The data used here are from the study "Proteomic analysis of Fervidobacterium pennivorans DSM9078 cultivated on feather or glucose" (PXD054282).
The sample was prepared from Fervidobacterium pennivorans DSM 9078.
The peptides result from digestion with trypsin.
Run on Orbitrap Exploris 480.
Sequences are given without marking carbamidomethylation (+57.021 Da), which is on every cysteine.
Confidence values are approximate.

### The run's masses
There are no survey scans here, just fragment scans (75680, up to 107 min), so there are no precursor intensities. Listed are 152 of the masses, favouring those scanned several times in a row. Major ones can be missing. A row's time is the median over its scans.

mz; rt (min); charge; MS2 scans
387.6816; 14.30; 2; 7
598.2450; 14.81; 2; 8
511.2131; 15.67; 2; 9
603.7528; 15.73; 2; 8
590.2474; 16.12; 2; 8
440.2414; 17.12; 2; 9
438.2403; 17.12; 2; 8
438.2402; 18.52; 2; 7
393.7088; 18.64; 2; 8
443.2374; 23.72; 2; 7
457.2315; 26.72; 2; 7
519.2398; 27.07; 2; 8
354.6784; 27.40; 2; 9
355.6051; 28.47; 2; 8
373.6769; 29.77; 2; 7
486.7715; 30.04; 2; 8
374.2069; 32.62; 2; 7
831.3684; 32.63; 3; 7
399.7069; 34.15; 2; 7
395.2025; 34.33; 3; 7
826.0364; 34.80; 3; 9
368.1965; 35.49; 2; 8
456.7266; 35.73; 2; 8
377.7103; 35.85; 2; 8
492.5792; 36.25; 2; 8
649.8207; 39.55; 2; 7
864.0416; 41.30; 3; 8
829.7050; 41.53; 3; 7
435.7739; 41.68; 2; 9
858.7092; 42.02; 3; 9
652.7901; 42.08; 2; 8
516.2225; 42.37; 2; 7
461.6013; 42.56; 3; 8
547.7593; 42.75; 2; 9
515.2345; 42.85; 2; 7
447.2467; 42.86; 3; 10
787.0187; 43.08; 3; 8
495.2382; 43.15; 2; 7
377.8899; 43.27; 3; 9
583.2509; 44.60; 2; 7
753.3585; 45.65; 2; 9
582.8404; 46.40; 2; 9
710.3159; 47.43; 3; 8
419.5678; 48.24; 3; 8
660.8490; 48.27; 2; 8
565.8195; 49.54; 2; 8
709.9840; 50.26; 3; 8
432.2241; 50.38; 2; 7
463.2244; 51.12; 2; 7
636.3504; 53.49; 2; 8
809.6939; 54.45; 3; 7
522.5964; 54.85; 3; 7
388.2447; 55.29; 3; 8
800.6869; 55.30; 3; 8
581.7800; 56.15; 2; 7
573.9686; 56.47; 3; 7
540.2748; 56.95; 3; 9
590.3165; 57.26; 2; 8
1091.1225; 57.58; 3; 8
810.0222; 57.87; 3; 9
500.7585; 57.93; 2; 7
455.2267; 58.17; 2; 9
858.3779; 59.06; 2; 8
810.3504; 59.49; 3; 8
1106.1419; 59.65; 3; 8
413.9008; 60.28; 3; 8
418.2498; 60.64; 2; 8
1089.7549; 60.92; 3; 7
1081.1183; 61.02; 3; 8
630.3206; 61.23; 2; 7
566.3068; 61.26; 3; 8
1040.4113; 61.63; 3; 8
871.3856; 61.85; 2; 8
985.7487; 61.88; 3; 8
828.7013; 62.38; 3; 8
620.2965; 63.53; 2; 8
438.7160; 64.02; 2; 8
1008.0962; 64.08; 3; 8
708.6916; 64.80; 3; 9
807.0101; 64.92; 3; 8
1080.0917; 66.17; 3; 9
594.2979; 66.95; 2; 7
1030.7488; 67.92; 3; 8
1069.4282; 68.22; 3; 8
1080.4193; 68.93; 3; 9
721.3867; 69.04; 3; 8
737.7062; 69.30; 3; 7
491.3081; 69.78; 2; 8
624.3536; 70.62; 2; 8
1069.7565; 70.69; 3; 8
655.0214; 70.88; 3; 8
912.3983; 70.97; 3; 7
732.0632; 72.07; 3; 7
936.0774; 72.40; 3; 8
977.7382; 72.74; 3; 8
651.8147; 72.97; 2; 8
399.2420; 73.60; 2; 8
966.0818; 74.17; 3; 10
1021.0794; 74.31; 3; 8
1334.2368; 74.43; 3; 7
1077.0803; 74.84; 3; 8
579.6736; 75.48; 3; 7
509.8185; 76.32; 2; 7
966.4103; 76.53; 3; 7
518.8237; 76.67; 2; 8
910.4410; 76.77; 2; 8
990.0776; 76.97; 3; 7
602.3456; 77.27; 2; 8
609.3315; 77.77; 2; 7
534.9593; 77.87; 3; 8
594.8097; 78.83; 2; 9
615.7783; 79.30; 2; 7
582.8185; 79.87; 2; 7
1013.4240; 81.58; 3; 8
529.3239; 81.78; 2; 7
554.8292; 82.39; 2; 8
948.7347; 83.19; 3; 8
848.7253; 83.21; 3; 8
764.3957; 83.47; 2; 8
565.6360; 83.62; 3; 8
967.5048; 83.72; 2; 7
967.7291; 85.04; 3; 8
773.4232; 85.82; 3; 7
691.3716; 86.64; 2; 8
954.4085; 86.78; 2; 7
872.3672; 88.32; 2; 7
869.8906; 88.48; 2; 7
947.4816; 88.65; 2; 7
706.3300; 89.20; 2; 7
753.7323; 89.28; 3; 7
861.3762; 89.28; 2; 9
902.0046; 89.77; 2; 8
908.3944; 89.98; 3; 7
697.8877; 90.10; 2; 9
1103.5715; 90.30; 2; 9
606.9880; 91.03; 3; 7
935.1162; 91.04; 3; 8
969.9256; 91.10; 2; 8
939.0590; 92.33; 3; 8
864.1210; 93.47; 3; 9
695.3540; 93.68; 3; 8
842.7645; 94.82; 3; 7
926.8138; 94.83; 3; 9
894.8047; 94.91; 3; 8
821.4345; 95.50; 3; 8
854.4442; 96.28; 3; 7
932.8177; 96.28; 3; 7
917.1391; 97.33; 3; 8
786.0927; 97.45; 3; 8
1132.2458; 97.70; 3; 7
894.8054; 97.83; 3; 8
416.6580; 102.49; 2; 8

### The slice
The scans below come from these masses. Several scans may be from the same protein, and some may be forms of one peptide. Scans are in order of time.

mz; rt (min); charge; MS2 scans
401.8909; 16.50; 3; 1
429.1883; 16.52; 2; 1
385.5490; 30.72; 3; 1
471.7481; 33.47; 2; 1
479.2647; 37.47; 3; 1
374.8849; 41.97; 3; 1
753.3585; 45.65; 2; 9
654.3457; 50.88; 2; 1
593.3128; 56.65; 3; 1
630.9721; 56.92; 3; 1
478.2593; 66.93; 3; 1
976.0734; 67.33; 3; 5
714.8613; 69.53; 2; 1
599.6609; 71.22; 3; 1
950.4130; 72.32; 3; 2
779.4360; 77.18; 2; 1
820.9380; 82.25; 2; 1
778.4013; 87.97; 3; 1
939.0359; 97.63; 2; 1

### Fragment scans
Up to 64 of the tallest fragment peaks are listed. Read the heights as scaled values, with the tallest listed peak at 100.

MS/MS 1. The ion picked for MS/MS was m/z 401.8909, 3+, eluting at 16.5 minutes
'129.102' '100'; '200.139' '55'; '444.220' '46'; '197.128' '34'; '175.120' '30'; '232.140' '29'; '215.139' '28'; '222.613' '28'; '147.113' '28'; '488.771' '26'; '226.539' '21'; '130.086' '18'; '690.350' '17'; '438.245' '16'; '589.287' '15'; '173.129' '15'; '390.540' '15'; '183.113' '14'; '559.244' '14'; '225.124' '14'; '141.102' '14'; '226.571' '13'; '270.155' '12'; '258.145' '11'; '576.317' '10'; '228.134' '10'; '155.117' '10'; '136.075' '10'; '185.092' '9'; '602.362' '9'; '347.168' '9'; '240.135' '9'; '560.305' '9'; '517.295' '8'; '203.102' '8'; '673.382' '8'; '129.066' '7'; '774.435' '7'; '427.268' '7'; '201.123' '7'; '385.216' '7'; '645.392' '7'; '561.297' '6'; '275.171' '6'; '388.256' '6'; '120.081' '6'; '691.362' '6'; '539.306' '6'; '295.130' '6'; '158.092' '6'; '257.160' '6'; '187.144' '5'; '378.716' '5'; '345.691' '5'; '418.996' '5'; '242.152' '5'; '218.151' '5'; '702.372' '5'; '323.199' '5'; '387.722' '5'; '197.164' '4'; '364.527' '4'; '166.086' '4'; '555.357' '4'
Sequences that fit:
- NITTEKEIQK (confidence 0.99)
Protein: histidine kinase (Ferpe_0203, H9UA11)
Identified fragments:
'129.102' '100' <y1-H2O>; '200.139' '55' <a2>; '444.220' '46' <unassigned>; '197.128' '34' <unassigned>; '175.120' '30' <unassigned>; '232.140' '29' <unassigned>; '215.139' '28' <unassigned>; '222.613' '28' <unassigned>; '147.113' '28' <y1>; '488.771' '26' <y8^2>; '226.539' '21' <unassigned>; '130.086' '18' <y1-NH3>; '690.350' '17' <unassigned>; '438.245' '16' <y7^2>; '589.287' '15' <unassigned>; '173.129' '15' <unassigned>; '390.540' '15' <unassigned>; '183.113' '14' <unassigned>; '559.244' '14' <unassigned>; '225.124' '14' <unassigned>; '141.102' '14' <unassigned>; '226.571' '13' <unassigned>; '270.155' '12' <unassigned>; '258.145' '11' <y2-NH3>; '576.317' '10' <unassigned>; '228.134' '10' <b2>; '155.117' '10' <unassigned>; '136.075' '10' <unassigned>; '185.092' '9' <unassigned>; '602.362' '9' <unassigned>; '347.168' '9' <unassigned>; '240.135' '9' <unassigned>; '560.305' '9' <unassigned>; '517.295' '8' <y4>; '203.102' '8' <unassigned>; '673.382' '8' <unassigned>; '129.066' '7' <unassigned>; '774.435' '7' <y6>; '427.268' '7' <unassigned>; '201.123' '7' <unassigned>; '385.216' '7' <unassigned>; '645.392' '7' <y5>; '561.297' '6' <unassigned>; '275.171' '6' <y2>; '388.256' '6' <y3>; '120.081' '6' <unassigned>; '691.362' '6' <unassigned>; '539.306' '6' <unassigned>; '295.130' '6' <unassigned>; '158.092' '6' <unassigned>; '257.160' '6' <y2-H2O>; '187.144' '5' <unassigned>; '378.716' '5' <y6-H2O^2>; '345.691' '5' <unassigned>; '418.996' '5' <unassigned>; '242.152' '5' <unassigned>; '218.151' '5' <unassigned>; '702.372' '5' <unassigned>; '323.199' '5' <y5^2>; '387.722' '5' <y6^2>; '197.164' '4' <unassigned>; '364.527' '4' <unassigned>; '166.086' '4' <unassigned>; '555.357' '4' <unassigned>

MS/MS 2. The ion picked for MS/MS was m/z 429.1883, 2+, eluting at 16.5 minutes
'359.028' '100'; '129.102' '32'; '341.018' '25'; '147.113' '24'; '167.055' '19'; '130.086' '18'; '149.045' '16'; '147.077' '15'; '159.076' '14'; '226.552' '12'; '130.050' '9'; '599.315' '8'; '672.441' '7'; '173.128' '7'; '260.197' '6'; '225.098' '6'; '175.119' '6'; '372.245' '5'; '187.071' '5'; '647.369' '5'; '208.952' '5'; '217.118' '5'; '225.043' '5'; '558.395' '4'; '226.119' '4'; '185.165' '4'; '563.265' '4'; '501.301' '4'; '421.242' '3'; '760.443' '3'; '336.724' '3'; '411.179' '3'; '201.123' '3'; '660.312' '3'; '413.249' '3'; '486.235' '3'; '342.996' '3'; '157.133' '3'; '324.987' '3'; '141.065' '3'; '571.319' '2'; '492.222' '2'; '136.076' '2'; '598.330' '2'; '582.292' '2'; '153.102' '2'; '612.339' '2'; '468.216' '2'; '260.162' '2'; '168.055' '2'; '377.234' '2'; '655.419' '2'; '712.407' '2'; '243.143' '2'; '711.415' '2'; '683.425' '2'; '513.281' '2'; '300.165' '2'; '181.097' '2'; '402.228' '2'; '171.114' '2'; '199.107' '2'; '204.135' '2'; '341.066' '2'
Sequences that fit: no reliable match

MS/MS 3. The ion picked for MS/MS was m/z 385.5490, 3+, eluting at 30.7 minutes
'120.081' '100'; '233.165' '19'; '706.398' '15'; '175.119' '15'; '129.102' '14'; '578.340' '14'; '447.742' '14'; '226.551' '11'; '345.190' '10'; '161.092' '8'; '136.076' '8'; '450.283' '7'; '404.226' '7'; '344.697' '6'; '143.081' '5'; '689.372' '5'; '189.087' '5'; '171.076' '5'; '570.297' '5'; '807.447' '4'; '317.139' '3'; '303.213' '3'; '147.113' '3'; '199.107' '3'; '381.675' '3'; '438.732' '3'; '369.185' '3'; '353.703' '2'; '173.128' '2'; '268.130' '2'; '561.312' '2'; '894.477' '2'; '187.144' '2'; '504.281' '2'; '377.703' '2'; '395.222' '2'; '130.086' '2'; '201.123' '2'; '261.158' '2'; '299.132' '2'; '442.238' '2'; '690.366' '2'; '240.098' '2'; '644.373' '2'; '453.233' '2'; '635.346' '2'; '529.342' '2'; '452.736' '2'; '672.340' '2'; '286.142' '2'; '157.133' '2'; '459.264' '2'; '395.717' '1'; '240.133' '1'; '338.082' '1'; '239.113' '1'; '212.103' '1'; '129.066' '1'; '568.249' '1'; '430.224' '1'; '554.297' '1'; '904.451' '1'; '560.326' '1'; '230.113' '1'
Sequences that fit:
- FLSTQQFKR (confidence 0.99)
Protein: ABC-type branched-chain amino acid transport system, periplasmic component (Ferpe_0895, H9UBW4)
Identified fragments:
'120.081' '100' <F immonium>; '233.165' '19' <a2>; '706.398' '15' <y5>; '175.119' '15' <y1>; '129.102' '14' <unassigned>; '578.340' '14' <y4>; '447.742' '14' <y7^2>; '226.551' '11' <unassigned>; '345.190' '10' <y5-NH3^2>; '161.092' '8' <int ST-CO>; '136.076' '8' <unassigned>; '450.283' '7' <y3>; '404.226' '7' <y6^2>; '344.697' '6' <unassigned>; '143.081' '5' <unassigned>; '689.372' '5' <y5-NH3>; '189.087' '5' <int ST>; '171.076' '5' <int ST-H2O>; '570.297' '5' <unassigned>; '807.447' '4' <y6>; '317.139' '3' <unassigned>; '303.213' '3' <y2>; '147.113' '3' <unassigned>; '199.107' '3' <unassigned>; '381.675' '3' <unassigned>; '438.732' '3' <y7-H2O^2>; '369.185' '3' <unassigned>; '353.703' '2' <y5^2>; '173.128' '2' <int LS-CO>; '268.130' '2' <unassigned>; '561.312' '2' <y4-NH3>; '894.477' '2' <y7>; '187.144' '2' <unassigned>; '504.281' '2' <y8^2>; '377.703' '2' <unassigned>; '395.222' '2' <y6-H2O^2>; '130.086' '2' <unassigned>; '201.123' '2' <int LS>; '261.158' '2' <b2>; '299.132' '2' <unassigned>; '442.238' '2' <unassigned>; '690.366' '2' <unassigned>; '240.098' '2' <unassigned>; '644.373' '2' <unassigned>; '453.233' '2' <unassigned>; '635.346' '2' <unassigned>; '529.342' '2' <unassigned>; '452.736' '2' <unassigned>; '672.340' '2' <unassigned>; '286.142' '2' <unassigned>; '157.133' '2' <unassigned>; '459.264' '2' <unassigned>; '395.717' '1' <y6-NH3^2>; '240.133' '1' <unassigned>; '338.082' '1' <unassigned>; '239.113' '1' <unassigned>; '212.103' '1' <int TQ-H2O>; '129.066' '1' <unassigned>; '568.249' '1' <unassigned>; '430.224' '1' <unassigned>; '554.297' '1' <unassigned>; '904.451' '1' <unassigned>; '560.326' '1' <y4-H2O>; '230.113' '1' <int TQ>

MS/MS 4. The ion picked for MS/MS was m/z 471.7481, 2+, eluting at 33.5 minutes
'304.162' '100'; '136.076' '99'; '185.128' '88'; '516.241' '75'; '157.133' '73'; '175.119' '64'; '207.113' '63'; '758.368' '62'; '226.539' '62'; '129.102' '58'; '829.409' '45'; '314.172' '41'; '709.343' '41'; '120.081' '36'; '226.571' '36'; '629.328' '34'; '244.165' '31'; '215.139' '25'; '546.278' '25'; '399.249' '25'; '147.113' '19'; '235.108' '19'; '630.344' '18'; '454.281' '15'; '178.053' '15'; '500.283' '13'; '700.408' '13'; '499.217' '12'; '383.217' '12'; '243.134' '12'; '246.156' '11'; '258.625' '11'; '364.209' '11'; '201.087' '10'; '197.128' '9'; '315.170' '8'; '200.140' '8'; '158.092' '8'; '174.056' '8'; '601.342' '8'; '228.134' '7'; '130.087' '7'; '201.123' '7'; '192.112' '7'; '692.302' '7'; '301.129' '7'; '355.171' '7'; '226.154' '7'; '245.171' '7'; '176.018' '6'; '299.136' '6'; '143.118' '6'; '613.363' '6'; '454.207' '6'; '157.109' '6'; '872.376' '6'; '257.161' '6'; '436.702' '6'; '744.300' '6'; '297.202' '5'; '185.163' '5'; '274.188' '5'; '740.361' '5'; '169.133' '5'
Sequences that fit:
- LAEIPDER (confidence 0.99)
Protein: Diaminopimelate decarboxylase (lysA, H9UAL9)
Identified fragments:
'304.162' '100' <y2>; '136.076' '99' <unassigned>; '185.128' '88' <b2>; '516.241' '75' <y4>; '157.133' '73' <a2>; '175.119' '64' <y1>; '207.113' '63' <unassigned>; '758.368' '62' <y6>; '226.539' '62' <unassigned>; '129.102' '58' <unassigned>; '829.409' '45' <y7>; '314.172' '41' <b3>; '709.343' '41' <unassigned>; '120.081' '36' <unassigned>; '226.571' '36' <unassigned>; '629.328' '34' <y5>; '244.165' '31' <unassigned>; '215.139' '25' <int EI-CO>; '546.278' '25' <unassigned>; '399.249' '25' <unassigned>; '147.113' '19' <unassigned>; '235.108' '19' <unassigned>; '630.344' '18' <unassigned>; '454.281' '15' <unassigned>; '178.053' '15' <unassigned>; '500.283' '13' <unassigned>; '700.408' '13' <unassigned>; '499.217' '12' <y4-NH3>; '383.217' '12' <unassigned>; '243.134' '12' <int EI>; '246.156' '11' <unassigned>; '258.625' '11' <y4^2>; '364.209' '11' <unassigned>; '201.087' '10' <int AE>; '197.128' '9' <unassigned>; '315.170' '8' <y5^2>; '200.140' '8' <unassigned>; '158.092' '8' <y1-NH3>; '174.056' '8' <unassigned>; '601.342' '8' <unassigned>; '228.134' '7' <unassigned>; '130.087' '7' <unassigned>; '201.123' '7' <unassigned>; '192.112' '7' <unassigned>; '692.302' '7' <unassigned>; '301.129' '7' <unassigned>; '355.171' '7' <unassigned>; '226.154' '7' <unassigned>; '245.171' '7' <unassigned>; '176.018' '6' <unassigned>; '299.136' '6' <unassigned>; '143.118' '6' <unassigned>; '613.363' '6' <unassigned>; '454.207' '6' <unassigned>; '157.109' '6' <y1-H2O>; '872.376' '6' <unassigned>; '257.161' '6' <unassigned>; '436.702' '6' <unassigned>; '744.300' '6' <unassigned>; '297.202' '5' <unassigned>; '185.163' '5' <unassigned>; '274.188' '5' <unassigned>; '740.361' '5' <y6-H2O>; '169.133' '5' <unassigned>

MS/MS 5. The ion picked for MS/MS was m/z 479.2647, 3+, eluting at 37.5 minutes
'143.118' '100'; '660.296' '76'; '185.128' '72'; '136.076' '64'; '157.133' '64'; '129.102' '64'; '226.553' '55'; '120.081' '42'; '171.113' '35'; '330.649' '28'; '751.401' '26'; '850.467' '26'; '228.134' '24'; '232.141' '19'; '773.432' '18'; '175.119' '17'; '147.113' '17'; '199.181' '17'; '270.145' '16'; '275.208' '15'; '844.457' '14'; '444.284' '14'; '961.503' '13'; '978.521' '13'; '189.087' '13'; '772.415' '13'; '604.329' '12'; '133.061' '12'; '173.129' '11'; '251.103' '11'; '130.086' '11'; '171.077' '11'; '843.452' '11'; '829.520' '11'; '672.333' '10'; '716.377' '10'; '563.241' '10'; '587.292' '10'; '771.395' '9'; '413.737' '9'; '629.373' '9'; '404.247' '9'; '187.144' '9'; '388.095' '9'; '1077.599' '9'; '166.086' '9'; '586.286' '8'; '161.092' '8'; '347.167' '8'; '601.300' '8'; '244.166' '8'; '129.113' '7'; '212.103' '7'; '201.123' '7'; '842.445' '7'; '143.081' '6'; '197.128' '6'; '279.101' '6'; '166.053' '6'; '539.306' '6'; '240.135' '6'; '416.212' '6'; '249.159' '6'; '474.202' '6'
Sequences that fit:
- AVSTVQVFAEEKK (confidence 0.99)
Protein: histidine kinase (Ferpe_0203, H9UA11)
Identified fragments:
'143.118' '100' <a2>; '660.296' '76' <unassigned>; '185.128' '72' <unassigned>; '136.076' '64' <unassigned>; '157.133' '64' <unassigned>; '129.102' '64' <y1-H2O>; '226.553' '55' <unassigned>; '120.081' '42' <F immonium>; '171.113' '35' <b2>; '330.649' '28' <unassigned>; '751.401' '26' <y6>; '850.467' '26' <y7>; '228.134' '24' <unassigned>; '232.141' '19' <unassigned>; '773.432' '18' <unassigned>; '175.119' '17' <unassigned>; '147.113' '17' <y1>; '199.181' '17' <unassigned>; '270.145' '16' <unassigned>; '275.208' '15' <y2>; '844.457' '14' <unassigned>; '444.284' '14' <unassigned>; '961.503' '13' <y8-NH3>; '978.521' '13' <y8>; '189.087' '13' <unassigned>; '772.415' '13' <unassigned>; '604.329' '12' <y5>; '133.061' '12' <unassigned>; '173.129' '11' <unassigned>; '251.103' '11' <unassigned>; '130.086' '11' <y1-NH3>; '171.077' '11' <unassigned>; '843.452' '11' <unassigned>; '829.520' '11' <unassigned>; '672.333' '10' <unassigned>; '716.377' '10' <unassigned>; '563.241' '10' <unassigned>; '587.292' '10' <unassigned>; '771.395' '9' <unassigned>; '413.737' '9' <unassigned>; '629.373' '9' <unassigned>; '404.247' '9' <y3>; '187.144' '9' <unassigned>; '388.095' '9' <unassigned>; '1077.599' '9' <y9>; '166.086' '9' <unassigned>; '586.286' '8' <unassigned>; '161.092' '8' <unassigned>; '347.167' '8' <unassigned>; '601.300' '8' <unassigned>; '244.166' '8' <unassigned>; '129.113' '7' <unassigned>; '212.103' '7' <unassigned>; '201.123' '7' <unassigned>; '842.445' '7' <unassigned>; '143.081' '6' <unassigned>; '197.128' '6' <unassigned>; '279.101' '6' <unassigned>; '166.053' '6' <unassigned>; '539.306' '6' <y9^2>; '240.135' '6' <b3-H2O>; '416.212' '6' <int STVQ>; '249.159' '6' <unassigned>; '474.202' '6' <unassigned>

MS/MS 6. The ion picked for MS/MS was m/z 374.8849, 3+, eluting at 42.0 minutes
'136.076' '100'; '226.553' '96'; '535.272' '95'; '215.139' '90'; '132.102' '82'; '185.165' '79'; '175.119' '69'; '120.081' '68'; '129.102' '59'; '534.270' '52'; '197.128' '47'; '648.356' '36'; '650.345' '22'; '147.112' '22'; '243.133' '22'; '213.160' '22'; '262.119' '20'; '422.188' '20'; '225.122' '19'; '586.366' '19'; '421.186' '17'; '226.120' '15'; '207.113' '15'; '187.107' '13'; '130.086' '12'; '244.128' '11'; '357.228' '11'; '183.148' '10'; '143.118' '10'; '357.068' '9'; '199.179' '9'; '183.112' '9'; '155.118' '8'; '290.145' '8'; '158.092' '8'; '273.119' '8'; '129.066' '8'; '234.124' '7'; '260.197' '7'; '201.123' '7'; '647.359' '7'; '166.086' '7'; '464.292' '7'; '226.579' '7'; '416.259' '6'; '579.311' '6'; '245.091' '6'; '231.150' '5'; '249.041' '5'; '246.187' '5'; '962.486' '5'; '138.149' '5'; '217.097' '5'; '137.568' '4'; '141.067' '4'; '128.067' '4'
Sequences that fit: unknown

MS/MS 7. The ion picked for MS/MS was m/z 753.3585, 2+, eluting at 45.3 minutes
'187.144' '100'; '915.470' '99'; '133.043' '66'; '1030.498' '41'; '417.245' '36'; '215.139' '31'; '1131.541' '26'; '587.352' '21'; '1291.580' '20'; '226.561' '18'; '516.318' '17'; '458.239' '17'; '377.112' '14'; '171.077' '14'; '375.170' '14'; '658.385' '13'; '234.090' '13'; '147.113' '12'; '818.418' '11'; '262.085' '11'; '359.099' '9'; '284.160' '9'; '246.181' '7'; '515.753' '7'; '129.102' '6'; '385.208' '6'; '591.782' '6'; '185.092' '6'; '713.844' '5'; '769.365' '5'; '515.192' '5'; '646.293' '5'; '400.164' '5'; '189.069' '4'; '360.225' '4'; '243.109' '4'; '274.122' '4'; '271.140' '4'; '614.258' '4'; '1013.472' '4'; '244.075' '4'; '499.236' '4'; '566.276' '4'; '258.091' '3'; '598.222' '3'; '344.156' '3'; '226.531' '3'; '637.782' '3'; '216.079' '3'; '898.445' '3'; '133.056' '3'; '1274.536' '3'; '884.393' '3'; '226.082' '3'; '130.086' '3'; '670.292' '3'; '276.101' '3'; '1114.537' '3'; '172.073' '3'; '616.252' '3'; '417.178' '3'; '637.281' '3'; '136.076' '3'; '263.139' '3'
Sequences that fit: unassigned

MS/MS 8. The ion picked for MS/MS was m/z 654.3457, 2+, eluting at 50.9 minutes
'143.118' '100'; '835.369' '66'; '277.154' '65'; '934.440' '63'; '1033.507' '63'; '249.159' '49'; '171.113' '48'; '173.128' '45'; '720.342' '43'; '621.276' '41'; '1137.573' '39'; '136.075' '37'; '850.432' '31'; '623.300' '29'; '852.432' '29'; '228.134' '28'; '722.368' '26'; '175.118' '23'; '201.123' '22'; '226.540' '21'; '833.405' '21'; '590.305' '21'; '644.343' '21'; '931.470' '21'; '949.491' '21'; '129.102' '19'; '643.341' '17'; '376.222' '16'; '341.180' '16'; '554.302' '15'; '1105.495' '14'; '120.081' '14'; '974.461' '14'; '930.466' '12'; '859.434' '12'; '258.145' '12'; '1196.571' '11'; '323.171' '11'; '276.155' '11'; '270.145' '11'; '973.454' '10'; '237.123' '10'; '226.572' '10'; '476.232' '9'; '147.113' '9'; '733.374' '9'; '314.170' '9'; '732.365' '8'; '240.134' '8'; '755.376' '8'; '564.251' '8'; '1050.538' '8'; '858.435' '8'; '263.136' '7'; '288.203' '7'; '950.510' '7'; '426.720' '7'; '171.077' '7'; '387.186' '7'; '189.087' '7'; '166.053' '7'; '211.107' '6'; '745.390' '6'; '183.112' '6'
Against scan 5, this peptide measures about 128.10 Da lighter. The peaks in common include that scan's b2 and y1. Moved by the same mass: scan 5's y3 to 276.155 (y2 here), y5 to 476.232 (y4 here), y6 to 623.300 (y5 here), y7 to 722.368 (y6 here), y8 to 850.432 (y7 here).
Sequences that fit:
- AVSTVQVFAEEK (confidence 0.99)
Protein: histidine kinase (Ferpe_0203, H9UA11)
Identified fragments:
'143.118' '100' <a2>; '835.369' '66' <unassigned>; '277.154' '65' <unassigned>; '934.440' '63' <unassigned>; '1033.507' '63' <y9-NH3>; '249.159' '49' <unassigned>; '171.113' '48' <b2>; '173.128' '45' <unassigned>; '720.342' '43' <unassigned>; '621.276' '41' <unassigned>; '1137.573' '39' <y10>; '136.075' '37' <unassigned>; '850.432' '31' <y7>; '623.300' '29' <y5>; '852.432' '29' <unassigned>; '228.134' '28' <unassigned>; '722.368' '26' <y6>; '175.118' '23' <unassigned>; '201.123' '22' <unassigned>; '226.540' '21' <unassigned>; '833.405' '21' <y7-NH3>; '590.305' '21' <unassigned>; '644.343' '21' <unassigned>; '931.470' '21' <y8-H2O>; '949.491' '21' <y8>; '129.102' '19' <y1-H2O>; '643.341' '17' <unassigned>; '376.222' '16' <unassigned>; '341.180' '16' <b4-H2O>; '554.302' '15' <unassigned>; '1105.495' '14' <unassigned>; '120.081' '14' <F immonium>; '974.461' '14' <unassigned>; '930.466' '12' <unassigned>; '859.434' '12' <unassigned>; '258.145' '12' <b3>; '1196.571' '11' <unassigned>; '323.171' '11' <unassigned>; '276.155' '11' <y2>; '270.145' '11' <unassigned>; '973.454' '10' <unassigned>; '237.123' '10' <unassigned>; '226.572' '10' <unassigned>; '476.232' '9' <y4>; '147.113' '9' <y1>; '733.374' '9' <unassigned>; '314.170' '9' <unassigned>; '732.365' '8' <unassigned>; '240.134' '8' <b3-H2O>; '755.376' '8' <unassigned>; '564.251' '8' <unassigned>; '1050.538' '8' <y9>; '858.435' '8' <unassigned>; '263.136' '7' <unassigned>; '288.203' '7' <unassigned>; '950.510' '7' <unassigned>; '426.720' '7' <unassigned>; '171.077' '7' <unassigned>; '387.186' '7' <y3-H2O>; '189.087' '7' <unassigned>; '166.053' '7' <unassigned>; '211.107' '6' <unassigned>; '745.390' '6' <unassigned>; '183.112' '6' <unassigned>

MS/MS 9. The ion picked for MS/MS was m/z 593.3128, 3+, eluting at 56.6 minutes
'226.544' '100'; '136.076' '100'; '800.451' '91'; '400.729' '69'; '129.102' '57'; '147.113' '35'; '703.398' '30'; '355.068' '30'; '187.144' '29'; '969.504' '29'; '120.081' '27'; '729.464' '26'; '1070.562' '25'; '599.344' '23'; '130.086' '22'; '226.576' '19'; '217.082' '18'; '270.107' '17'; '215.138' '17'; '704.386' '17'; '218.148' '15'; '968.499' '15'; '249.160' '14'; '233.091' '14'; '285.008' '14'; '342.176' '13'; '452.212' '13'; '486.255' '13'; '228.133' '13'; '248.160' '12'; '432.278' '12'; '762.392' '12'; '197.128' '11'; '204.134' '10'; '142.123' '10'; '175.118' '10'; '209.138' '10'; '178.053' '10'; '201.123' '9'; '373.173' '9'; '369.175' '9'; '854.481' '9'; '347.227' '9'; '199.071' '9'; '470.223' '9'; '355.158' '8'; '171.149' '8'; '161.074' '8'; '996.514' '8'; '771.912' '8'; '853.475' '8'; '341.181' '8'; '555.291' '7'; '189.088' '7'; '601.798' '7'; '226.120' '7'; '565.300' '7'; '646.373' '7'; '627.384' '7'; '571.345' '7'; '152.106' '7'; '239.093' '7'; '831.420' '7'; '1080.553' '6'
Sequences that fit:
- DKELIYSEPGDVTIAK (confidence 0.99)
Protein: histidine kinase (Ferpe_0203, H9UA11)
Identified fragments:
'226.544' '100' <unassigned>; '136.076' '100' <Y immonium>; '800.451' '91' <y8>; '400.729' '69' <y8^2>; '129.102' '57' <y1-H2O>; '147.113' '35' <y1>; '703.398' '30' <y7>; '355.068' '30' <unassigned>; '187.144' '29' <unassigned>; '969.504' '29' <unassigned>; '120.081' '27' <unassigned>; '729.464' '26' <unassigned>; '1070.562' '25' <unassigned>; '599.344' '23' <b5>; '130.086' '22' <y1-NH3>; '226.576' '19' <unassigned>; '217.082' '18' <unassigned>; '270.107' '17' <int PGD>; '215.138' '17' <unassigned>; '704.386' '17' <unassigned>; '218.148' '15' <y2>; '968.499' '15' <unassigned>; '249.160' '14' <unassigned>; '233.091' '14' <unassigned>; '285.008' '14' <unassigned>; '342.176' '13' <unassigned>; '452.212' '13' <unassigned>; '486.255' '13' <b4>; '228.133' '13' <unassigned>; '248.160' '12' <unassigned>; '432.278' '12' <y4>; '762.392' '12' <b6>; '197.128' '11' <unassigned>; '204.134' '10' <unassigned>; '142.123' '10' <unassigned>; '175.118' '10' <unassigned>; '209.138' '10' <unassigned>; '178.053' '10' <unassigned>; '201.123' '9' <y2-NH3>; '373.173' '9' <b3>; '369.175' '9' <int PGDV>; '854.481' '9' <unassigned>; '347.227' '9' <unassigned>; '199.071' '9' <unassigned>; '470.223' '9' <int PGDVT>; '355.158' '8' <b3-H2O>; '171.149' '8' <unassigned>; '161.074' '8' <unassigned>; '996.514' '8' <unassigned>; '771.912' '8' <unassigned>; '853.475' '8' <unassigned>; '341.181' '8' <unassigned>; '555.291' '7' <unassigned>; '189.088' '7' <unassigned>; '601.798' '7' <unassigned>; '226.120' '7' <b2-H2O>; '565.300' '7' <unassigned>; '646.373' '7' <y6>; '627.384' '7' <unassigned>; '571.345' '7' <a5>; '152.106' '7' <unassigned>; '239.093' '7' <unassigned>; '831.420' '7' <b7-H2O>; '1080.553' '6' <unassigned>

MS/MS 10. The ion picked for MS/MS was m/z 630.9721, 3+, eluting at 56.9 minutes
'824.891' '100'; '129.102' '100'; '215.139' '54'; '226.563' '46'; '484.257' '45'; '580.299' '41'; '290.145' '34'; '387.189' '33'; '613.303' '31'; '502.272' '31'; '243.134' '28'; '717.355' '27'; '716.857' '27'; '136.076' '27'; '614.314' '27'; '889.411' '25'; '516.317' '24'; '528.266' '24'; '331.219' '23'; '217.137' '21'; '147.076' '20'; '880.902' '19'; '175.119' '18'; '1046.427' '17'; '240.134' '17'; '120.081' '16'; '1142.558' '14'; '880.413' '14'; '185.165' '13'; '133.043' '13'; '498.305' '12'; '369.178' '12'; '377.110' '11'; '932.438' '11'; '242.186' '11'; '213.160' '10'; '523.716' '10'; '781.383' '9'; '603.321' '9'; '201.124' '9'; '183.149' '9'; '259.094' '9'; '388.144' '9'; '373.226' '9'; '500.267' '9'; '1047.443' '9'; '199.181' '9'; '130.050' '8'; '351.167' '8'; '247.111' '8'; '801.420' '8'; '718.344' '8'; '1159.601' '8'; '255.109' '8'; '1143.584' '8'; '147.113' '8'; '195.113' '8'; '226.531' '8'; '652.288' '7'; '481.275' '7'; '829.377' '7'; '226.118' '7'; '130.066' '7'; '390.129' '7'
Sequences that fit:
- IESECLPITIECDRR (confidence 0.99)
Protein: histidine kinase (Ferpe_0203, H9UA11)
Identified fragments:
'824.891' '100' <y13^2>; '129.102' '100' <unassigned>; '215.139' '54' <a2>; '226.563' '46' <unassigned>; '484.257' '45' <int CLPI>; '580.299' '41' <y9^2>; '290.145' '34' <unassigned>; '387.189' '33' <unassigned>; '613.303' '31' <unassigned>; '502.272' '31' <unassigned>; '243.134' '28' <b2>; '717.355' '27' <y11^2 M+1>; '716.857' '27' <y11^2>; '136.076' '27' <unassigned>; '614.314' '27' <unassigned>; '889.411' '25' <y14^2>; '516.317' '24' <unassigned>; '528.266' '24' <unassigned>; '331.219' '23' <y2>; '217.137' '21' <unassigned>; '147.076' '20' <unassigned>; '880.902' '19' <y14-NH3^2>; '175.119' '18' <y1>; '1046.427' '17' <unassigned>; '240.134' '17' <unassigned>; '120.081' '16' <unassigned>; '1142.558' '14' <y9-NH3>; '880.413' '14' <y14-H2O^2>; '185.165' '13' <unassigned>; '133.043' '13' <C(cam) immonium>; '498.305' '12' <unassigned>; '369.178' '12' <unassigned>; '377.110' '11' <int SEC>; '932.438' '11' <y7-NH3>; '242.186' '11' <unassigned>; '213.160' '10' <unassigned>; '523.716' '10' <unassigned>; '781.383' '9' <y12^2>; '603.321' '9' <unassigned>; '201.124' '9' <unassigned>; '183.149' '9' <unassigned>; '259.094' '9' <unassigned>; '388.144' '9' <unassigned>; '373.226' '9' <unassigned>; '500.267' '9' <unassigned>; '1047.443' '9' <unassigned>; '199.181' '9' <unassigned>; '130.050' '8' <unassigned>; '351.167' '8' <unassigned>; '247.111' '8' <unassigned>; '801.420' '8' <unassigned>; '718.344' '8' <unassigned>; '1159.601' '8' <y9>; '255.109' '8' <unassigned>; '1143.584' '8' <unassigned>; '147.113' '8' <unassigned>; '195.113' '8' <unassigned>; '226.531' '8' <unassigned>; '652.288' '7' <unassigned>; '481.275' '7' <unassigned>; '829.377' '7' <b7>; '226.118' '7' <unassigned>; '130.066' '7' <unassigned>; '390.129' '7' <unassigned>

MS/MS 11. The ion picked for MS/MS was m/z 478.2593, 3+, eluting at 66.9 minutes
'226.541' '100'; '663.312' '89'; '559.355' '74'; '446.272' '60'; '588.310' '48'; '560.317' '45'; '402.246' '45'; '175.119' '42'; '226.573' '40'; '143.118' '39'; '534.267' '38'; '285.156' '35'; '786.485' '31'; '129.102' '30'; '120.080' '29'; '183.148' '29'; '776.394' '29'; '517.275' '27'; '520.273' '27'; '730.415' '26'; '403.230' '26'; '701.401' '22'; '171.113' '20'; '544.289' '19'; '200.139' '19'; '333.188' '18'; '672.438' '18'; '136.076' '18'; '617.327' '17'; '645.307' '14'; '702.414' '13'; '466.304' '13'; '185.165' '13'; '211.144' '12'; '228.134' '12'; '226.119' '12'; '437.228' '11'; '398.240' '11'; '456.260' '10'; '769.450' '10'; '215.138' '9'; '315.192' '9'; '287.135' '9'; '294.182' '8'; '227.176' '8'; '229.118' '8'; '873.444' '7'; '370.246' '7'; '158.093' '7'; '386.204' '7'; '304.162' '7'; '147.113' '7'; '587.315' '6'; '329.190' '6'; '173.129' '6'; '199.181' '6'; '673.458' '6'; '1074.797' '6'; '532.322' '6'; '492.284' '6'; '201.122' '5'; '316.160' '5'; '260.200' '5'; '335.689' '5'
Sequences that fit:
- NKFGIPIEMVER (confidence 0.99)
Protein: Diaminopimelate decarboxylase (lysA, H9UAL9)
Identified fragments:
'226.541' '100' <unassigned>; '663.312' '89' <y5>; '559.355' '74' <unassigned>; '446.272' '60' <unassigned>; '588.310' '48' <unassigned>; '560.317' '45' <b5>; '402.246' '45' <unassigned>; '175.119' '42' <y1>; '226.573' '40' <unassigned>; '143.118' '39' <unassigned>; '534.267' '38' <y4>; '285.156' '35' <unassigned>; '786.485' '31' <unassigned>; '129.102' '30' <unassigned>; '120.080' '29' <F immonium>; '183.148' '29' <unassigned>; '776.394' '29' <y6>; '517.275' '27' <unassigned>; '520.273' '27' <unassigned>; '730.415' '26' <unassigned>; '403.230' '26' <y3>; '701.401' '22' <unassigned>; '171.113' '20' <unassigned>; '544.289' '19' <unassigned>; '200.139' '19' <unassigned>; '333.188' '18' <unassigned>; '672.438' '18' <unassigned>; '136.076' '18' <unassigned>; '617.327' '17' <unassigned>; '645.307' '14' <y5-H2O>; '702.414' '13' <unassigned>; '466.304' '13' <unassigned>; '185.165' '13' <unassigned>; '211.144' '12' <unassigned>; '228.134' '12' <unassigned>; '226.119' '12' <b2-NH3>; '437.228' '11' <y7^2>; '398.240' '11' <unassigned>; '456.260' '10' <unassigned>; '769.450' '10' <unassigned>; '215.138' '9' <unassigned>; '315.192' '9' <unassigned>; '287.135' '9' <y2-NH3>; '294.182' '8' <unassigned>; '227.176' '8' <unassigned>; '229.118' '8' <unassigned>; '873.444' '7' <y7>; '370.246' '7' <unassigned>; '158.093' '7' <y1-NH3>; '386.204' '7' <y3-NH3>; '304.162' '7' <y2>; '147.113' '7' <unassigned>; '587.315' '6' <unassigned>; '329.190' '6' <b6^2>; '173.129' '6' <unassigned>; '199.181' '6' <unassigned>; '673.458' '6' <unassigned>; '1074.797' '6' <unassigned>; '532.322' '6' <a5>; '492.284' '6' <unassigned>; '201.122' '5' <unassigned>; '316.160' '5' <unassigned>; '260.200' '5' <unassigned>; '335.689' '5' <unassigned>
Looks chimeric with: GLNLILTGR (2+), giving b2 171.113, b3 285.156, y3 333.188, b4 398.240, y4 446.272, y5 559.355, y6 672.438, y7 786.485

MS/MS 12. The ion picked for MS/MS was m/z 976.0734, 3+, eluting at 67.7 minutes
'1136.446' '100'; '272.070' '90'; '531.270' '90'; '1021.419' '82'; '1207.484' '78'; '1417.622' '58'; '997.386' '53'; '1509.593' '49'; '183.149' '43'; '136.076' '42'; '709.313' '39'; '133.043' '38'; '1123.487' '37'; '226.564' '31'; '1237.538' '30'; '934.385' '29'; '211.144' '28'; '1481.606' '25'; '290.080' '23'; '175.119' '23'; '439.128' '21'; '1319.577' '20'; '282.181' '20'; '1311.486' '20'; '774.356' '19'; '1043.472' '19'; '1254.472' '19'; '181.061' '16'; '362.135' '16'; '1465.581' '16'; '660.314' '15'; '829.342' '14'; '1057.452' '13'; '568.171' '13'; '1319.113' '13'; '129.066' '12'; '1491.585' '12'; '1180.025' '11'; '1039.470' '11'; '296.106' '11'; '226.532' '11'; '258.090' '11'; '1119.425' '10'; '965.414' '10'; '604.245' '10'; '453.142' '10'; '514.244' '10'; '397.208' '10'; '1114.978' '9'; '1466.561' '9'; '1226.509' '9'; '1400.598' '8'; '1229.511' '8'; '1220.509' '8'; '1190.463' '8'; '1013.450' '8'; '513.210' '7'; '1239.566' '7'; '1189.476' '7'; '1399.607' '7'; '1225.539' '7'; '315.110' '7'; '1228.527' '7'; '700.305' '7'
Sequences that fit: none found

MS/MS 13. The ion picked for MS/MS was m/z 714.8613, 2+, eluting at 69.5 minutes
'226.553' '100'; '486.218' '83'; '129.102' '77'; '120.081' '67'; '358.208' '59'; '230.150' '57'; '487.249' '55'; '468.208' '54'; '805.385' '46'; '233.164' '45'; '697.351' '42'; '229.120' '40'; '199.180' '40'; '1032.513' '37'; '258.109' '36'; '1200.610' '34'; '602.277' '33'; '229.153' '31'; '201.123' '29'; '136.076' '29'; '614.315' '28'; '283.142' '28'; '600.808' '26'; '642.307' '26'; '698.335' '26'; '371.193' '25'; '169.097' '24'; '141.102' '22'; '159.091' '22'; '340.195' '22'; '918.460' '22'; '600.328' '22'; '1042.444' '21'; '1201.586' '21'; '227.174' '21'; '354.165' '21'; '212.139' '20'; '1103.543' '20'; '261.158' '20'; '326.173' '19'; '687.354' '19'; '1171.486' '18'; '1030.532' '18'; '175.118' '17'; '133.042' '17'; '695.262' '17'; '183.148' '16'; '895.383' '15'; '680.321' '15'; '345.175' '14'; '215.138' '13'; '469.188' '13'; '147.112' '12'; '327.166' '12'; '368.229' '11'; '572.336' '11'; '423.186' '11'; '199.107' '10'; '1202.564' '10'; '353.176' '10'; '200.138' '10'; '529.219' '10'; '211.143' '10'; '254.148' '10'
Sequences that fit:
- VEPANICDIIER (confidence 0.99)
Protein: histidine kinase (Ferpe_0203, H9UA11)
Identified fragments:
'226.553' '100' <unassigned>; '486.218' '83' <unassigned>; '129.102' '77' <unassigned>; '120.081' '67' <unassigned>; '358.208' '59' <unassigned>; '230.150' '57' <unassigned>; '487.249' '55' <unassigned>; '468.208' '54' <unassigned>; '805.385' '46' <y6>; '233.164' '45' <unassigned>; '697.351' '42' <unassigned>; '229.120' '40' <b2>; '199.180' '40' <unassigned>; '1032.513' '37' <y8>; '258.109' '36' <unassigned>; '1200.610' '34' <y10>; '602.277' '33' <unassigned>; '229.153' '31' <unassigned>; '201.123' '29' <a2>; '136.076' '29' <unassigned>; '614.315' '28' <unassigned>; '283.142' '28' <unassigned>; '600.808' '26' <y10^2>; '642.307' '26' <unassigned>; '698.335' '26' <unassigned>; '371.193' '25' <unassigned>; '169.097' '24' <unassigned>; '141.102' '22' <unassigned>; '159.091' '22' <unassigned>; '340.195' '22' <unassigned>; '918.460' '22' <y7>; '600.328' '22' <unassigned>; '1042.444' '21' <unassigned>; '1201.586' '21' <unassigned>; '227.174' '21' <unassigned>; '354.165' '21' <unassigned>; '212.139' '20' <unassigned>; '1103.543' '20' <y9>; '261.158' '20' <unassigned>; '326.173' '19' <b3>; '687.354' '19' <unassigned>; '1171.486' '18' <unassigned>; '1030.532' '18' <unassigned>; '175.118' '17' <y1>; '133.042' '17' <C(cam) immonium>; '695.262' '17' <unassigned>; '183.148' '16' <unassigned>; '895.383' '15' <unassigned>; '680.321' '15' <unassigned>; '345.175' '14' <unassigned>; '215.138' '13' <unassigned>; '469.188' '13' <unassigned>; '147.112' '12' <unassigned>; '327.166' '12' <unassigned>; '368.229' '11' <unassigned>; '572.336' '11' <unassigned>; '423.186' '11' <unassigned>; '199.107' '10' <unassigned>; '1202.564' '10' <unassigned>; '353.176' '10' <unassigned>; '200.138' '10' <unassigned>; '529.219' '10' <unassigned>; '211.143' '10' <unassigned>; '254.148' '10' <unassigned>

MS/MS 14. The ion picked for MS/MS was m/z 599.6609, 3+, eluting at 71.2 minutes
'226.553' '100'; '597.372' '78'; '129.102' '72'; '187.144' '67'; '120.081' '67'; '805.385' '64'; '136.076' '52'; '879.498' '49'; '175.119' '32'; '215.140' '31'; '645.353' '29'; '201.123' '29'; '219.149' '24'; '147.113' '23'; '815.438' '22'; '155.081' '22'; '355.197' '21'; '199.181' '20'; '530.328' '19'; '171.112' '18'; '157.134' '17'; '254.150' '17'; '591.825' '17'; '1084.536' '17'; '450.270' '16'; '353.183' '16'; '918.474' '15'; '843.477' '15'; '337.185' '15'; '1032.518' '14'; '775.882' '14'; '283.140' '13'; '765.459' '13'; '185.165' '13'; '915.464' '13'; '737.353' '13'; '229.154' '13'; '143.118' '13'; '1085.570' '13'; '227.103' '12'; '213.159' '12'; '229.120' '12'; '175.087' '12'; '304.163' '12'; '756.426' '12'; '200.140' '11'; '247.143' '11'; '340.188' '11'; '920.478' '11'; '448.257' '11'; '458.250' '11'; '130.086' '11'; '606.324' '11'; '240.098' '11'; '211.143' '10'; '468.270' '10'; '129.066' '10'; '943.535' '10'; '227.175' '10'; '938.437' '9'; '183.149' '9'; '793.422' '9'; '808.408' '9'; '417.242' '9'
Relative to scan 13, the neutral mass is about 368.25 Da heavier. Shared peaks include scan 13's y1, y6, y7 and y8. Moved by the same mass: that scan's b2 to 597.372 (b5 here).
Sequences that fit:
- RIVVEPANICDIIER (confidence 0.99)
Protein: histidine kinase (Ferpe_0203, H9UA11)
Identified fragments:
'226.553' '100' <unassigned>; '597.372' '78' <b5>; '129.102' '72' <unassigned>; '187.144' '67' <unassigned>; '120.081' '67' <unassigned>; '805.385' '64' <y6>; '136.076' '52' <unassigned>; '879.498' '49' <b8>; '175.119' '32' <y1>; '215.140' '31' <unassigned>; '645.353' '29' <y5>; '201.123' '29' <unassigned>; '219.149' '24' <unassigned>; '147.113' '23' <unassigned>; '815.438' '22' <unassigned>; '155.081' '22' <unassigned>; '355.197' '21' <unassigned>; '199.181' '20' <unassigned>; '530.328' '19' <y4>; '171.112' '18' <unassigned>; '157.134' '17' <unassigned>; '254.150' '17' <unassigned>; '591.825' '17' <unassigned>; '1084.536' '17' <unassigned>; '450.270' '16' <unassigned>; '353.183' '16' <unassigned>; '918.474' '15' <y7>; '843.477' '15' <unassigned>; '337.185' '15' <unassigned>; '1032.518' '14' <y8>; '775.882' '14' <unassigned>; '283.140' '13' <int PAN>; '765.459' '13' <b7>; '185.165' '13' <unassigned>; '915.464' '13' <unassigned>; '737.353' '13' <unassigned>; '229.154' '13' <unassigned>; '143.118' '13' <unassigned>; '1085.570' '13' <unassigned>; '227.103' '12' <unassigned>; '213.159' '12' <unassigned>; '229.120' '12' <unassigned>; '175.087' '12' <unassigned>; '304.163' '12' <y2>; '756.426' '12' <unassigned>; '200.140' '11' <unassigned>; '247.143' '11' <unassigned>; '340.188' '11' <unassigned>; '920.478' '11' <unassigned>; '448.257' '11' <unassigned>; '458.250' '11' <unassigned>; '130.086' '11' <unassigned>; '606.324' '11' <unassigned>; '240.098' '11' <unassigned>; '211.143' '10' <unassigned>; '468.270' '10' <unassigned>; '129.066' '10' <unassigned>; '943.535' '10' <unassigned>; '227.175' '10' <unassigned>; '938.437' '9' <unassigned>; '183.149' '9' <unassigned>; '793.422' '9' <unassigned>; '808.408' '9' <unassigned>; '417.242' '9' <y3>

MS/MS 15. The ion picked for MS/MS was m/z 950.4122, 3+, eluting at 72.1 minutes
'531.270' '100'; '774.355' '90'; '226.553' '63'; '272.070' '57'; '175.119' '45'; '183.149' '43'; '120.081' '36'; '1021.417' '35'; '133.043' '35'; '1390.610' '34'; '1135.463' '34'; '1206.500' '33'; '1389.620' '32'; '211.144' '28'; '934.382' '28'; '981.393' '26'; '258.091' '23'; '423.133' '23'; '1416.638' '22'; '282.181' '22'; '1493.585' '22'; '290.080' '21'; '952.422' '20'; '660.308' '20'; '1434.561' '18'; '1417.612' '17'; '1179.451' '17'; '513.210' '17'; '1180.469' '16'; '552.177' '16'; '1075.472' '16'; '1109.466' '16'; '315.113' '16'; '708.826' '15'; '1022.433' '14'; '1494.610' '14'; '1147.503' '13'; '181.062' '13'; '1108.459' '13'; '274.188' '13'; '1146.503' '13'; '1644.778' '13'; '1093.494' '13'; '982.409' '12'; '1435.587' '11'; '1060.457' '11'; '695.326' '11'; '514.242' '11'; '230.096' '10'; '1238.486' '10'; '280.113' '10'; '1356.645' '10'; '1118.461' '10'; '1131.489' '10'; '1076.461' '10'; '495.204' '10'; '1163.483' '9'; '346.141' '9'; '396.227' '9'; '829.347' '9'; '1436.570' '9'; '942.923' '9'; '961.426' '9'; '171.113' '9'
Sequences that fit: no confident match

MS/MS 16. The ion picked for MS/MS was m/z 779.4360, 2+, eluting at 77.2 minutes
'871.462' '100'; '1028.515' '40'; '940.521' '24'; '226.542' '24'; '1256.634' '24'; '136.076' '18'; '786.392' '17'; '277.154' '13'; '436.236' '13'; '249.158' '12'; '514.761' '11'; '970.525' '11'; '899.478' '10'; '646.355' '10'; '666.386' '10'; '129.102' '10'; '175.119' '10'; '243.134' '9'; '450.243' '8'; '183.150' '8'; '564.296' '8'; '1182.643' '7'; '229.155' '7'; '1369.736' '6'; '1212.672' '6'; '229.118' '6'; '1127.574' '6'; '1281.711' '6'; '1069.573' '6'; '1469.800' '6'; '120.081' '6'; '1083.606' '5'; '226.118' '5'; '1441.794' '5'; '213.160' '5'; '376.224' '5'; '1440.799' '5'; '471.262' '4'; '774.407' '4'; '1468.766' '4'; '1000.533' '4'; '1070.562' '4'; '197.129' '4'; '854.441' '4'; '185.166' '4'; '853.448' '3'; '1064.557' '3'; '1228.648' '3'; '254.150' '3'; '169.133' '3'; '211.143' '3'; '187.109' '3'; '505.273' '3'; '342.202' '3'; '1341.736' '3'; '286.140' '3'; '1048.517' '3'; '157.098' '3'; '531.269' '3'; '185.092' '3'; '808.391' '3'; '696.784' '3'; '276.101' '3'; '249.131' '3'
Sequences that fit:
- YIVLEPVQEVVNR (confidence 0.70)
- none of these (confidence 0.30)
Protein: Uncharacterized protein, possibly involved in motility (Ferpe_0034, H9U9K3), if the peptide is right
Identified fragments:
'871.462' '100' <unassigned>; '1028.515' '40' <unassigned>; '940.521' '24' <y8>; '226.542' '24' <unassigned>; '1256.634' '24' <unassigned>; '136.076' '18' <Y immonium>; '786.392' '17' <unassigned>; '277.154' '13' <b2>; '436.236' '13' <unassigned>; '249.158' '12' <a2>; '514.761' '11' <unassigned>; '970.525' '11' <unassigned>; '899.478' '10' <unassigned>; '646.355' '10' <unassigned>; '666.386' '10' <unassigned>; '129.102' '10' <unassigned>; '175.119' '10' <y1>; '243.134' '9' <unassigned>; '450.243' '8' <unassigned>; '183.150' '8' <unassigned>; '564.296' '8' <unassigned>; '1182.643' '7' <y10>; '229.155' '7' <unassigned>; '1369.736' '6' <unassigned>; '1212.672' '6' <unassigned>; '229.118' '6' <unassigned>; '1127.574' '6' <unassigned>; '1281.711' '6' <y11>; '1069.573' '6' <y9>; '1469.800' '6' <unassigned>; '120.081' '6' <unassigned>; '1083.606' '5' <unassigned>; '226.118' '5' <unassigned>; '1441.794' '5' <unassigned>; '213.160' '5' <unassigned>; '376.224' '5' <b3>; '1440.799' '5' <unassigned>; '471.262' '4' <unassigned>; '774.407' '4' <unassigned>; '1468.766' '4' <unassigned>; '1000.533' '4' <unassigned>; '1070.562' '4' <unassigned>; '197.129' '4' <unassigned>; '854.441' '4' <unassigned>; '185.166' '4' <unassigned>; '853.448' '3' <unassigned>; '1064.557' '3' <unassigned>; '1228.648' '3' <unassigned>; '254.150' '3' <unassigned>; '169.133' '3' <unassigned>; '211.143' '3' <unassigned>; '187.109' '3' <unassigned>; '505.273' '3' <unassigned>; '342.202' '3' <unassigned>; '1341.736' '3' <unassigned>; '286.140' '3' <unassigned>; '1048.517' '3' <unassigned>; '157.098' '3' <unassigned>; '531.269' '3' <unassigned>; '185.092' '3' <unassigned>; '808.391' '3' <unassigned>; '696.784' '3' <unassigned>; '276.101' '3' <unassigned>; '249.131' '3' <unassigned>

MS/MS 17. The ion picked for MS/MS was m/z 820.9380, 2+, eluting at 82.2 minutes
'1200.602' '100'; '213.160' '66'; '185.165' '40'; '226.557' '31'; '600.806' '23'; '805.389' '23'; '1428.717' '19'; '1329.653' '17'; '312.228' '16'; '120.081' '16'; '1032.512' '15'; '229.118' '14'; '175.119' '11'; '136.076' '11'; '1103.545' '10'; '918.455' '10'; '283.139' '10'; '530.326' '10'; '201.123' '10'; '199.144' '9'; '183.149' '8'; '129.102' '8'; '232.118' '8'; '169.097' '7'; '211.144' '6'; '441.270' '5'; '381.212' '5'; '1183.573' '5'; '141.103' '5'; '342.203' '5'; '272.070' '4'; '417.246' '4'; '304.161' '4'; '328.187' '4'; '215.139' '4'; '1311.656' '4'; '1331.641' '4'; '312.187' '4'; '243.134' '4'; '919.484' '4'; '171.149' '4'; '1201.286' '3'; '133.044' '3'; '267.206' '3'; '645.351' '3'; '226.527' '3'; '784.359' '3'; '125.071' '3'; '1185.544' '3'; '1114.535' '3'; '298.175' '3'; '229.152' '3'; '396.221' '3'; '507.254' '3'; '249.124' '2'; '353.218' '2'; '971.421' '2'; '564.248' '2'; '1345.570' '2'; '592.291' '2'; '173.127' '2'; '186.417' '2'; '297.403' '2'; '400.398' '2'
Relative to scan 14, the neutral mass is about 156.10 Da lighter. Recurring here: scan 14's y1, y2, y3, y4, y5, y6 and y8. Moved by the same mass: that scan's b5 to 441.270 (b4 here).
Sequences that fit:
- IVVEPANICDIIER (confidence 0.99)
Protein: histidine kinase (Ferpe_0203, H9UA11)
Identified fragments:
'1200.602' '100' <y10>; '213.160' '66' <b2>; '185.165' '40' <a2>; '226.557' '31' <unassigned>; '600.806' '23' <y10^2>; '805.389' '23' <y6>; '1428.717' '19' <y12>; '1329.653' '17' <y11>; '312.228' '16' <b3>; '120.081' '16' <unassigned>; '1032.512' '15' <y8>; '229.118' '14' <int VE>; '175.119' '11' <y1>; '136.076' '11' <unassigned>; '1103.545' '10' <y9>; '918.455' '10' <unassigned>; '283.139' '10' <int PAN>; '530.326' '10' <y4>; '201.123' '10' <int VE-CO>; '199.144' '9' <int VV>; '183.149' '8' <unassigned>; '129.102' '8' <unassigned>; '232.118' '8' <unassigned>; '169.097' '7' <int PA>; '211.144' '6' <unassigned>; '441.270' '5' <b4>; '381.212' '5' <unassigned>; '1183.573' '5' <y10-NH3>; '141.103' '5' <int PA-CO>; '342.203' '5' <int DII>; '272.070' '4' <unassigned>; '417.246' '4' <y3>; '304.161' '4' <y2>; '328.187' '4' <int VVE>; '215.139' '4' <int IE-CO>; '1311.656' '4' <unassigned>; '1331.641' '4' <unassigned>; '312.187' '4' <unassigned>; '243.134' '4' <int IE>; '919.484' '4' <unassigned>; '171.149' '4' <int VV-CO>; '1201.286' '3' <unassigned>; '133.044' '3' <C(cam) immonium>; '267.206' '3' <unassigned>; '645.351' '3' <y5>; '226.527' '3' <unassigned>; '784.359' '3' <unassigned>; '125.071' '3' <unassigned>; '1185.544' '3' <unassigned>; '1114.535' '3' <unassigned>; '298.175' '3' <unassigned>; '229.152' '3' <unassigned>; '396.221' '3' <int PANI>; '507.254' '3' <unassigned>; '249.124' '2' <unassigned>; '353.218' '2' <unassigned>; '971.421' '2' <unassigned>; '564.248' '2' <unassigned>; '1345.570' '2' <unassigned>; '592.291' '2' <y10-NH3^2>; '173.127' '2' <unassigned>; '186.417' '2' <unassigned>; '297.403' '2' <unassigned>; '400.398' '2' <unassigned>

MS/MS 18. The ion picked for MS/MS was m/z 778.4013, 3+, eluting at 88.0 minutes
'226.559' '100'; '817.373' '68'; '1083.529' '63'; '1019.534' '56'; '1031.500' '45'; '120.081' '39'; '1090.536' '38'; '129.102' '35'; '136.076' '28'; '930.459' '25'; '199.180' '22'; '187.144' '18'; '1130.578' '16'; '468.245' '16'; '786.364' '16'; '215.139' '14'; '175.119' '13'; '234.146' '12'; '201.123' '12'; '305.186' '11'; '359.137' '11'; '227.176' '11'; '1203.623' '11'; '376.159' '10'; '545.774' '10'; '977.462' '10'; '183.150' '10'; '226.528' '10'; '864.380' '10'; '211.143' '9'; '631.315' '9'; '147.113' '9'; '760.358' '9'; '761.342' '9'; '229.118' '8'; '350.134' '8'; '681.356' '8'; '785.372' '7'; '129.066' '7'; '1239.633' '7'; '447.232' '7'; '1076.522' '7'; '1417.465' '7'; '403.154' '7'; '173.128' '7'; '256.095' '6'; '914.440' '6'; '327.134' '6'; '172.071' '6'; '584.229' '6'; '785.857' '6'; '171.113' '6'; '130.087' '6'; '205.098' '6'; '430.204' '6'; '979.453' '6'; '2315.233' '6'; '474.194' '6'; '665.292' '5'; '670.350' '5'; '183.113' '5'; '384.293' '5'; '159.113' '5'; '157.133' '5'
Sequences that fit:
- ILKEEGFGTDIVTLGEYYASK (confidence 0.99)
Protein: Diaminopimelate decarboxylase (lysA, H9UAL9)
Identified fragments:
'226.559' '100' <unassigned>; '817.373' '68' <y7>; '1083.529' '63' <unassigned>; '1019.534' '56' <unassigned>; '1031.500' '45' <y9>; '120.081' '39' <F immonium>; '1090.536' '38' <b10>; '129.102' '35' <y1-H2O>; '136.076' '28' <Y immonium>; '930.459' '25' <y8>; '199.180' '22' <a2>; '187.144' '18' <unassigned>; '1130.578' '16' <y10>; '468.245' '16' <y4>; '786.364' '16' <unassigned>; '215.139' '14' <unassigned>; '175.119' '13' <unassigned>; '234.146' '12' <y2>; '201.123' '12' <unassigned>; '305.186' '11' <y3>; '359.137' '11' <unassigned>; '227.176' '11' <b2>; '1203.623' '11' <b11>; '376.159' '10' <unassigned>; '545.774' '10' <b10^2>; '977.462' '10' <unassigned>; '183.150' '10' <unassigned>; '226.528' '10' <unassigned>; '864.380' '10' <unassigned>; '211.143' '9' <unassigned>; '631.315' '9' <y5>; '147.113' '9' <y1>; '760.358' '9' <y6>; '761.342' '9' <unassigned>; '229.118' '8' <unassigned>; '350.134' '8' <int GEY>; '681.356' '8' <unassigned>; '785.372' '7' <unassigned>; '129.066' '7' <unassigned>; '1239.633' '7' <unassigned>; '447.232' '7' <unassigned>; '1076.522' '7' <unassigned>; '1417.465' '7' <unassigned>; '403.154' '7' <unassigned>; '173.128' '7' <unassigned>; '256.095' '6' <unassigned>; '914.440' '6' <unassigned>; '327.134' '6' <unassigned>; '172.071' '6' <unassigned>; '584.229' '6' <unassigned>; '785.857' '6' <unassigned>; '171.113' '6' <unassigned>; '130.087' '6' <y1-NH3>; '205.098' '6' <unassigned>; '430.204' '6' <unassigned>; '979.453' '6' <unassigned>; '2315.233' '6' <unassigned>; '474.194' '6' <unassigned>; '665.292' '5' <unassigned>; '670.350' '5' <unassigned>; '183.113' '5' <unassigned>; '384.293' '5' <unassigned>; '159.113' '5' <unassigned>; '157.133' '5' <unassigned>

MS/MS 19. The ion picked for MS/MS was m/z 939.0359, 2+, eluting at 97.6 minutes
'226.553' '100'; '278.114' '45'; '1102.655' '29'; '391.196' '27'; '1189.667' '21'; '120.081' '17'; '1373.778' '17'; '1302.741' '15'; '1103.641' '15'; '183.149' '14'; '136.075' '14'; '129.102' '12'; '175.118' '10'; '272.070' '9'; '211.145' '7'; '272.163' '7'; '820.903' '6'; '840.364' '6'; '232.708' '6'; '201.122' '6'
Sequences that fit:
- YNILALSPTITSTELLK (confidence 0.90)
Protein: ABC-type branched-chain amino acid transport system, periplasmic component (Ferpe_0895, H9UBW4)
Identified fragments:
'226.553' '100' <unassigned>; '278.114' '45' <b2>; '1102.655' '29' <y10>; '391.196' '27' <b3>; '1189.667' '21' <y11>; '120.081' '17' <unassigned>; '1373.778' '17' <y13>; '1302.741' '15' <y12>; '1103.641' '15' <unassigned>; '183.149' '14' <unassigned>; '136.075' '14' <Y immonium>; '129.102' '12' <y1-H2O>; '175.118' '10' <unassigned>; '272.070' '9' <unassigned>; '211.145' '7' <unassigned>; '272.163' '7' <unassigned>; '820.903' '6' <unassigned>; '840.364' '6' <unassigned>; '232.708' '6' <unassigned>; '201.122' '6' <int LS>

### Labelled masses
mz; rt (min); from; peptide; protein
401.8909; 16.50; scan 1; NITTEKEIQK; histidine kinase (H9UA11)
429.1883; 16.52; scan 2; not assigned; -
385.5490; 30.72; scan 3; FLSTQQFKR; ABC-type branched-chain amino acid transport system, periplasmic component (H9UBW4)
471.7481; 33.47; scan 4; LAEIPDER; lysA
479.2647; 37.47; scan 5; AVSTVQVFAEEKK; histidine kinase (H9UA11)
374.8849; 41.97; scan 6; not assigned; -
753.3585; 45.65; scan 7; not assigned; -
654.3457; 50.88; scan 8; AVSTVQVFAEEK; histidine kinase (H9UA11)
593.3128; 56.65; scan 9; DKELIYSEPGDVTIAK; histidine kinase (H9UA11)
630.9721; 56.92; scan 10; IESECLPITIECDRR; histidine kinase (H9UA11)
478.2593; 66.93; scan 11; NKFGIPIEMVER; lysA
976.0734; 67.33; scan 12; not assigned; -
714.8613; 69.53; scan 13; VEPANICDIIER; histidine kinase (H9UA11)
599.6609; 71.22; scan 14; RIVVEPANICDIIER; histidine kinase (H9UA11)
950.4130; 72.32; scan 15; not assigned; -
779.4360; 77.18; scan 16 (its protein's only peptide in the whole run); YIVLEPVQEVVNR (uncertain); Uncharacterized protein, possibly involved in motility (H9U9K3), if the peptide is right (rests on one peptide)
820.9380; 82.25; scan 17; IVVEPANICDIIER; histidine kinase (H9UA11)
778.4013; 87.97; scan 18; ILKEEGFGTDIVTLGEYYASK; lysA
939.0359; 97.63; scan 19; YNILALSPTITSTELLK; ABC-type branched-chain amino acid transport system, periplasmic component (H9UBW4)

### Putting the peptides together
- Scans 1, 5, 8, 9, 10, 13, 14 and 17: 8 peptides of histidine kinase (Ferpe_0203, H9UA11). These scans cover residues 45-60, 225-234, 310-337 and 340-354 of its 470 residues.
- Scans 3 and 19: 2 peptides of ABC-type branched-chain amino acid transport system, periplasmic component (Ferpe_0895, H9UBW4). These scans cover residues 92-108 and 261-269 of its 308 residues.
- Scans 4, 11 and 18: 3 peptides of Diaminopimelate decarboxylase (lysA, H9UAL9). These scans cover residues 70-98 and 167-178 of its 403 residues.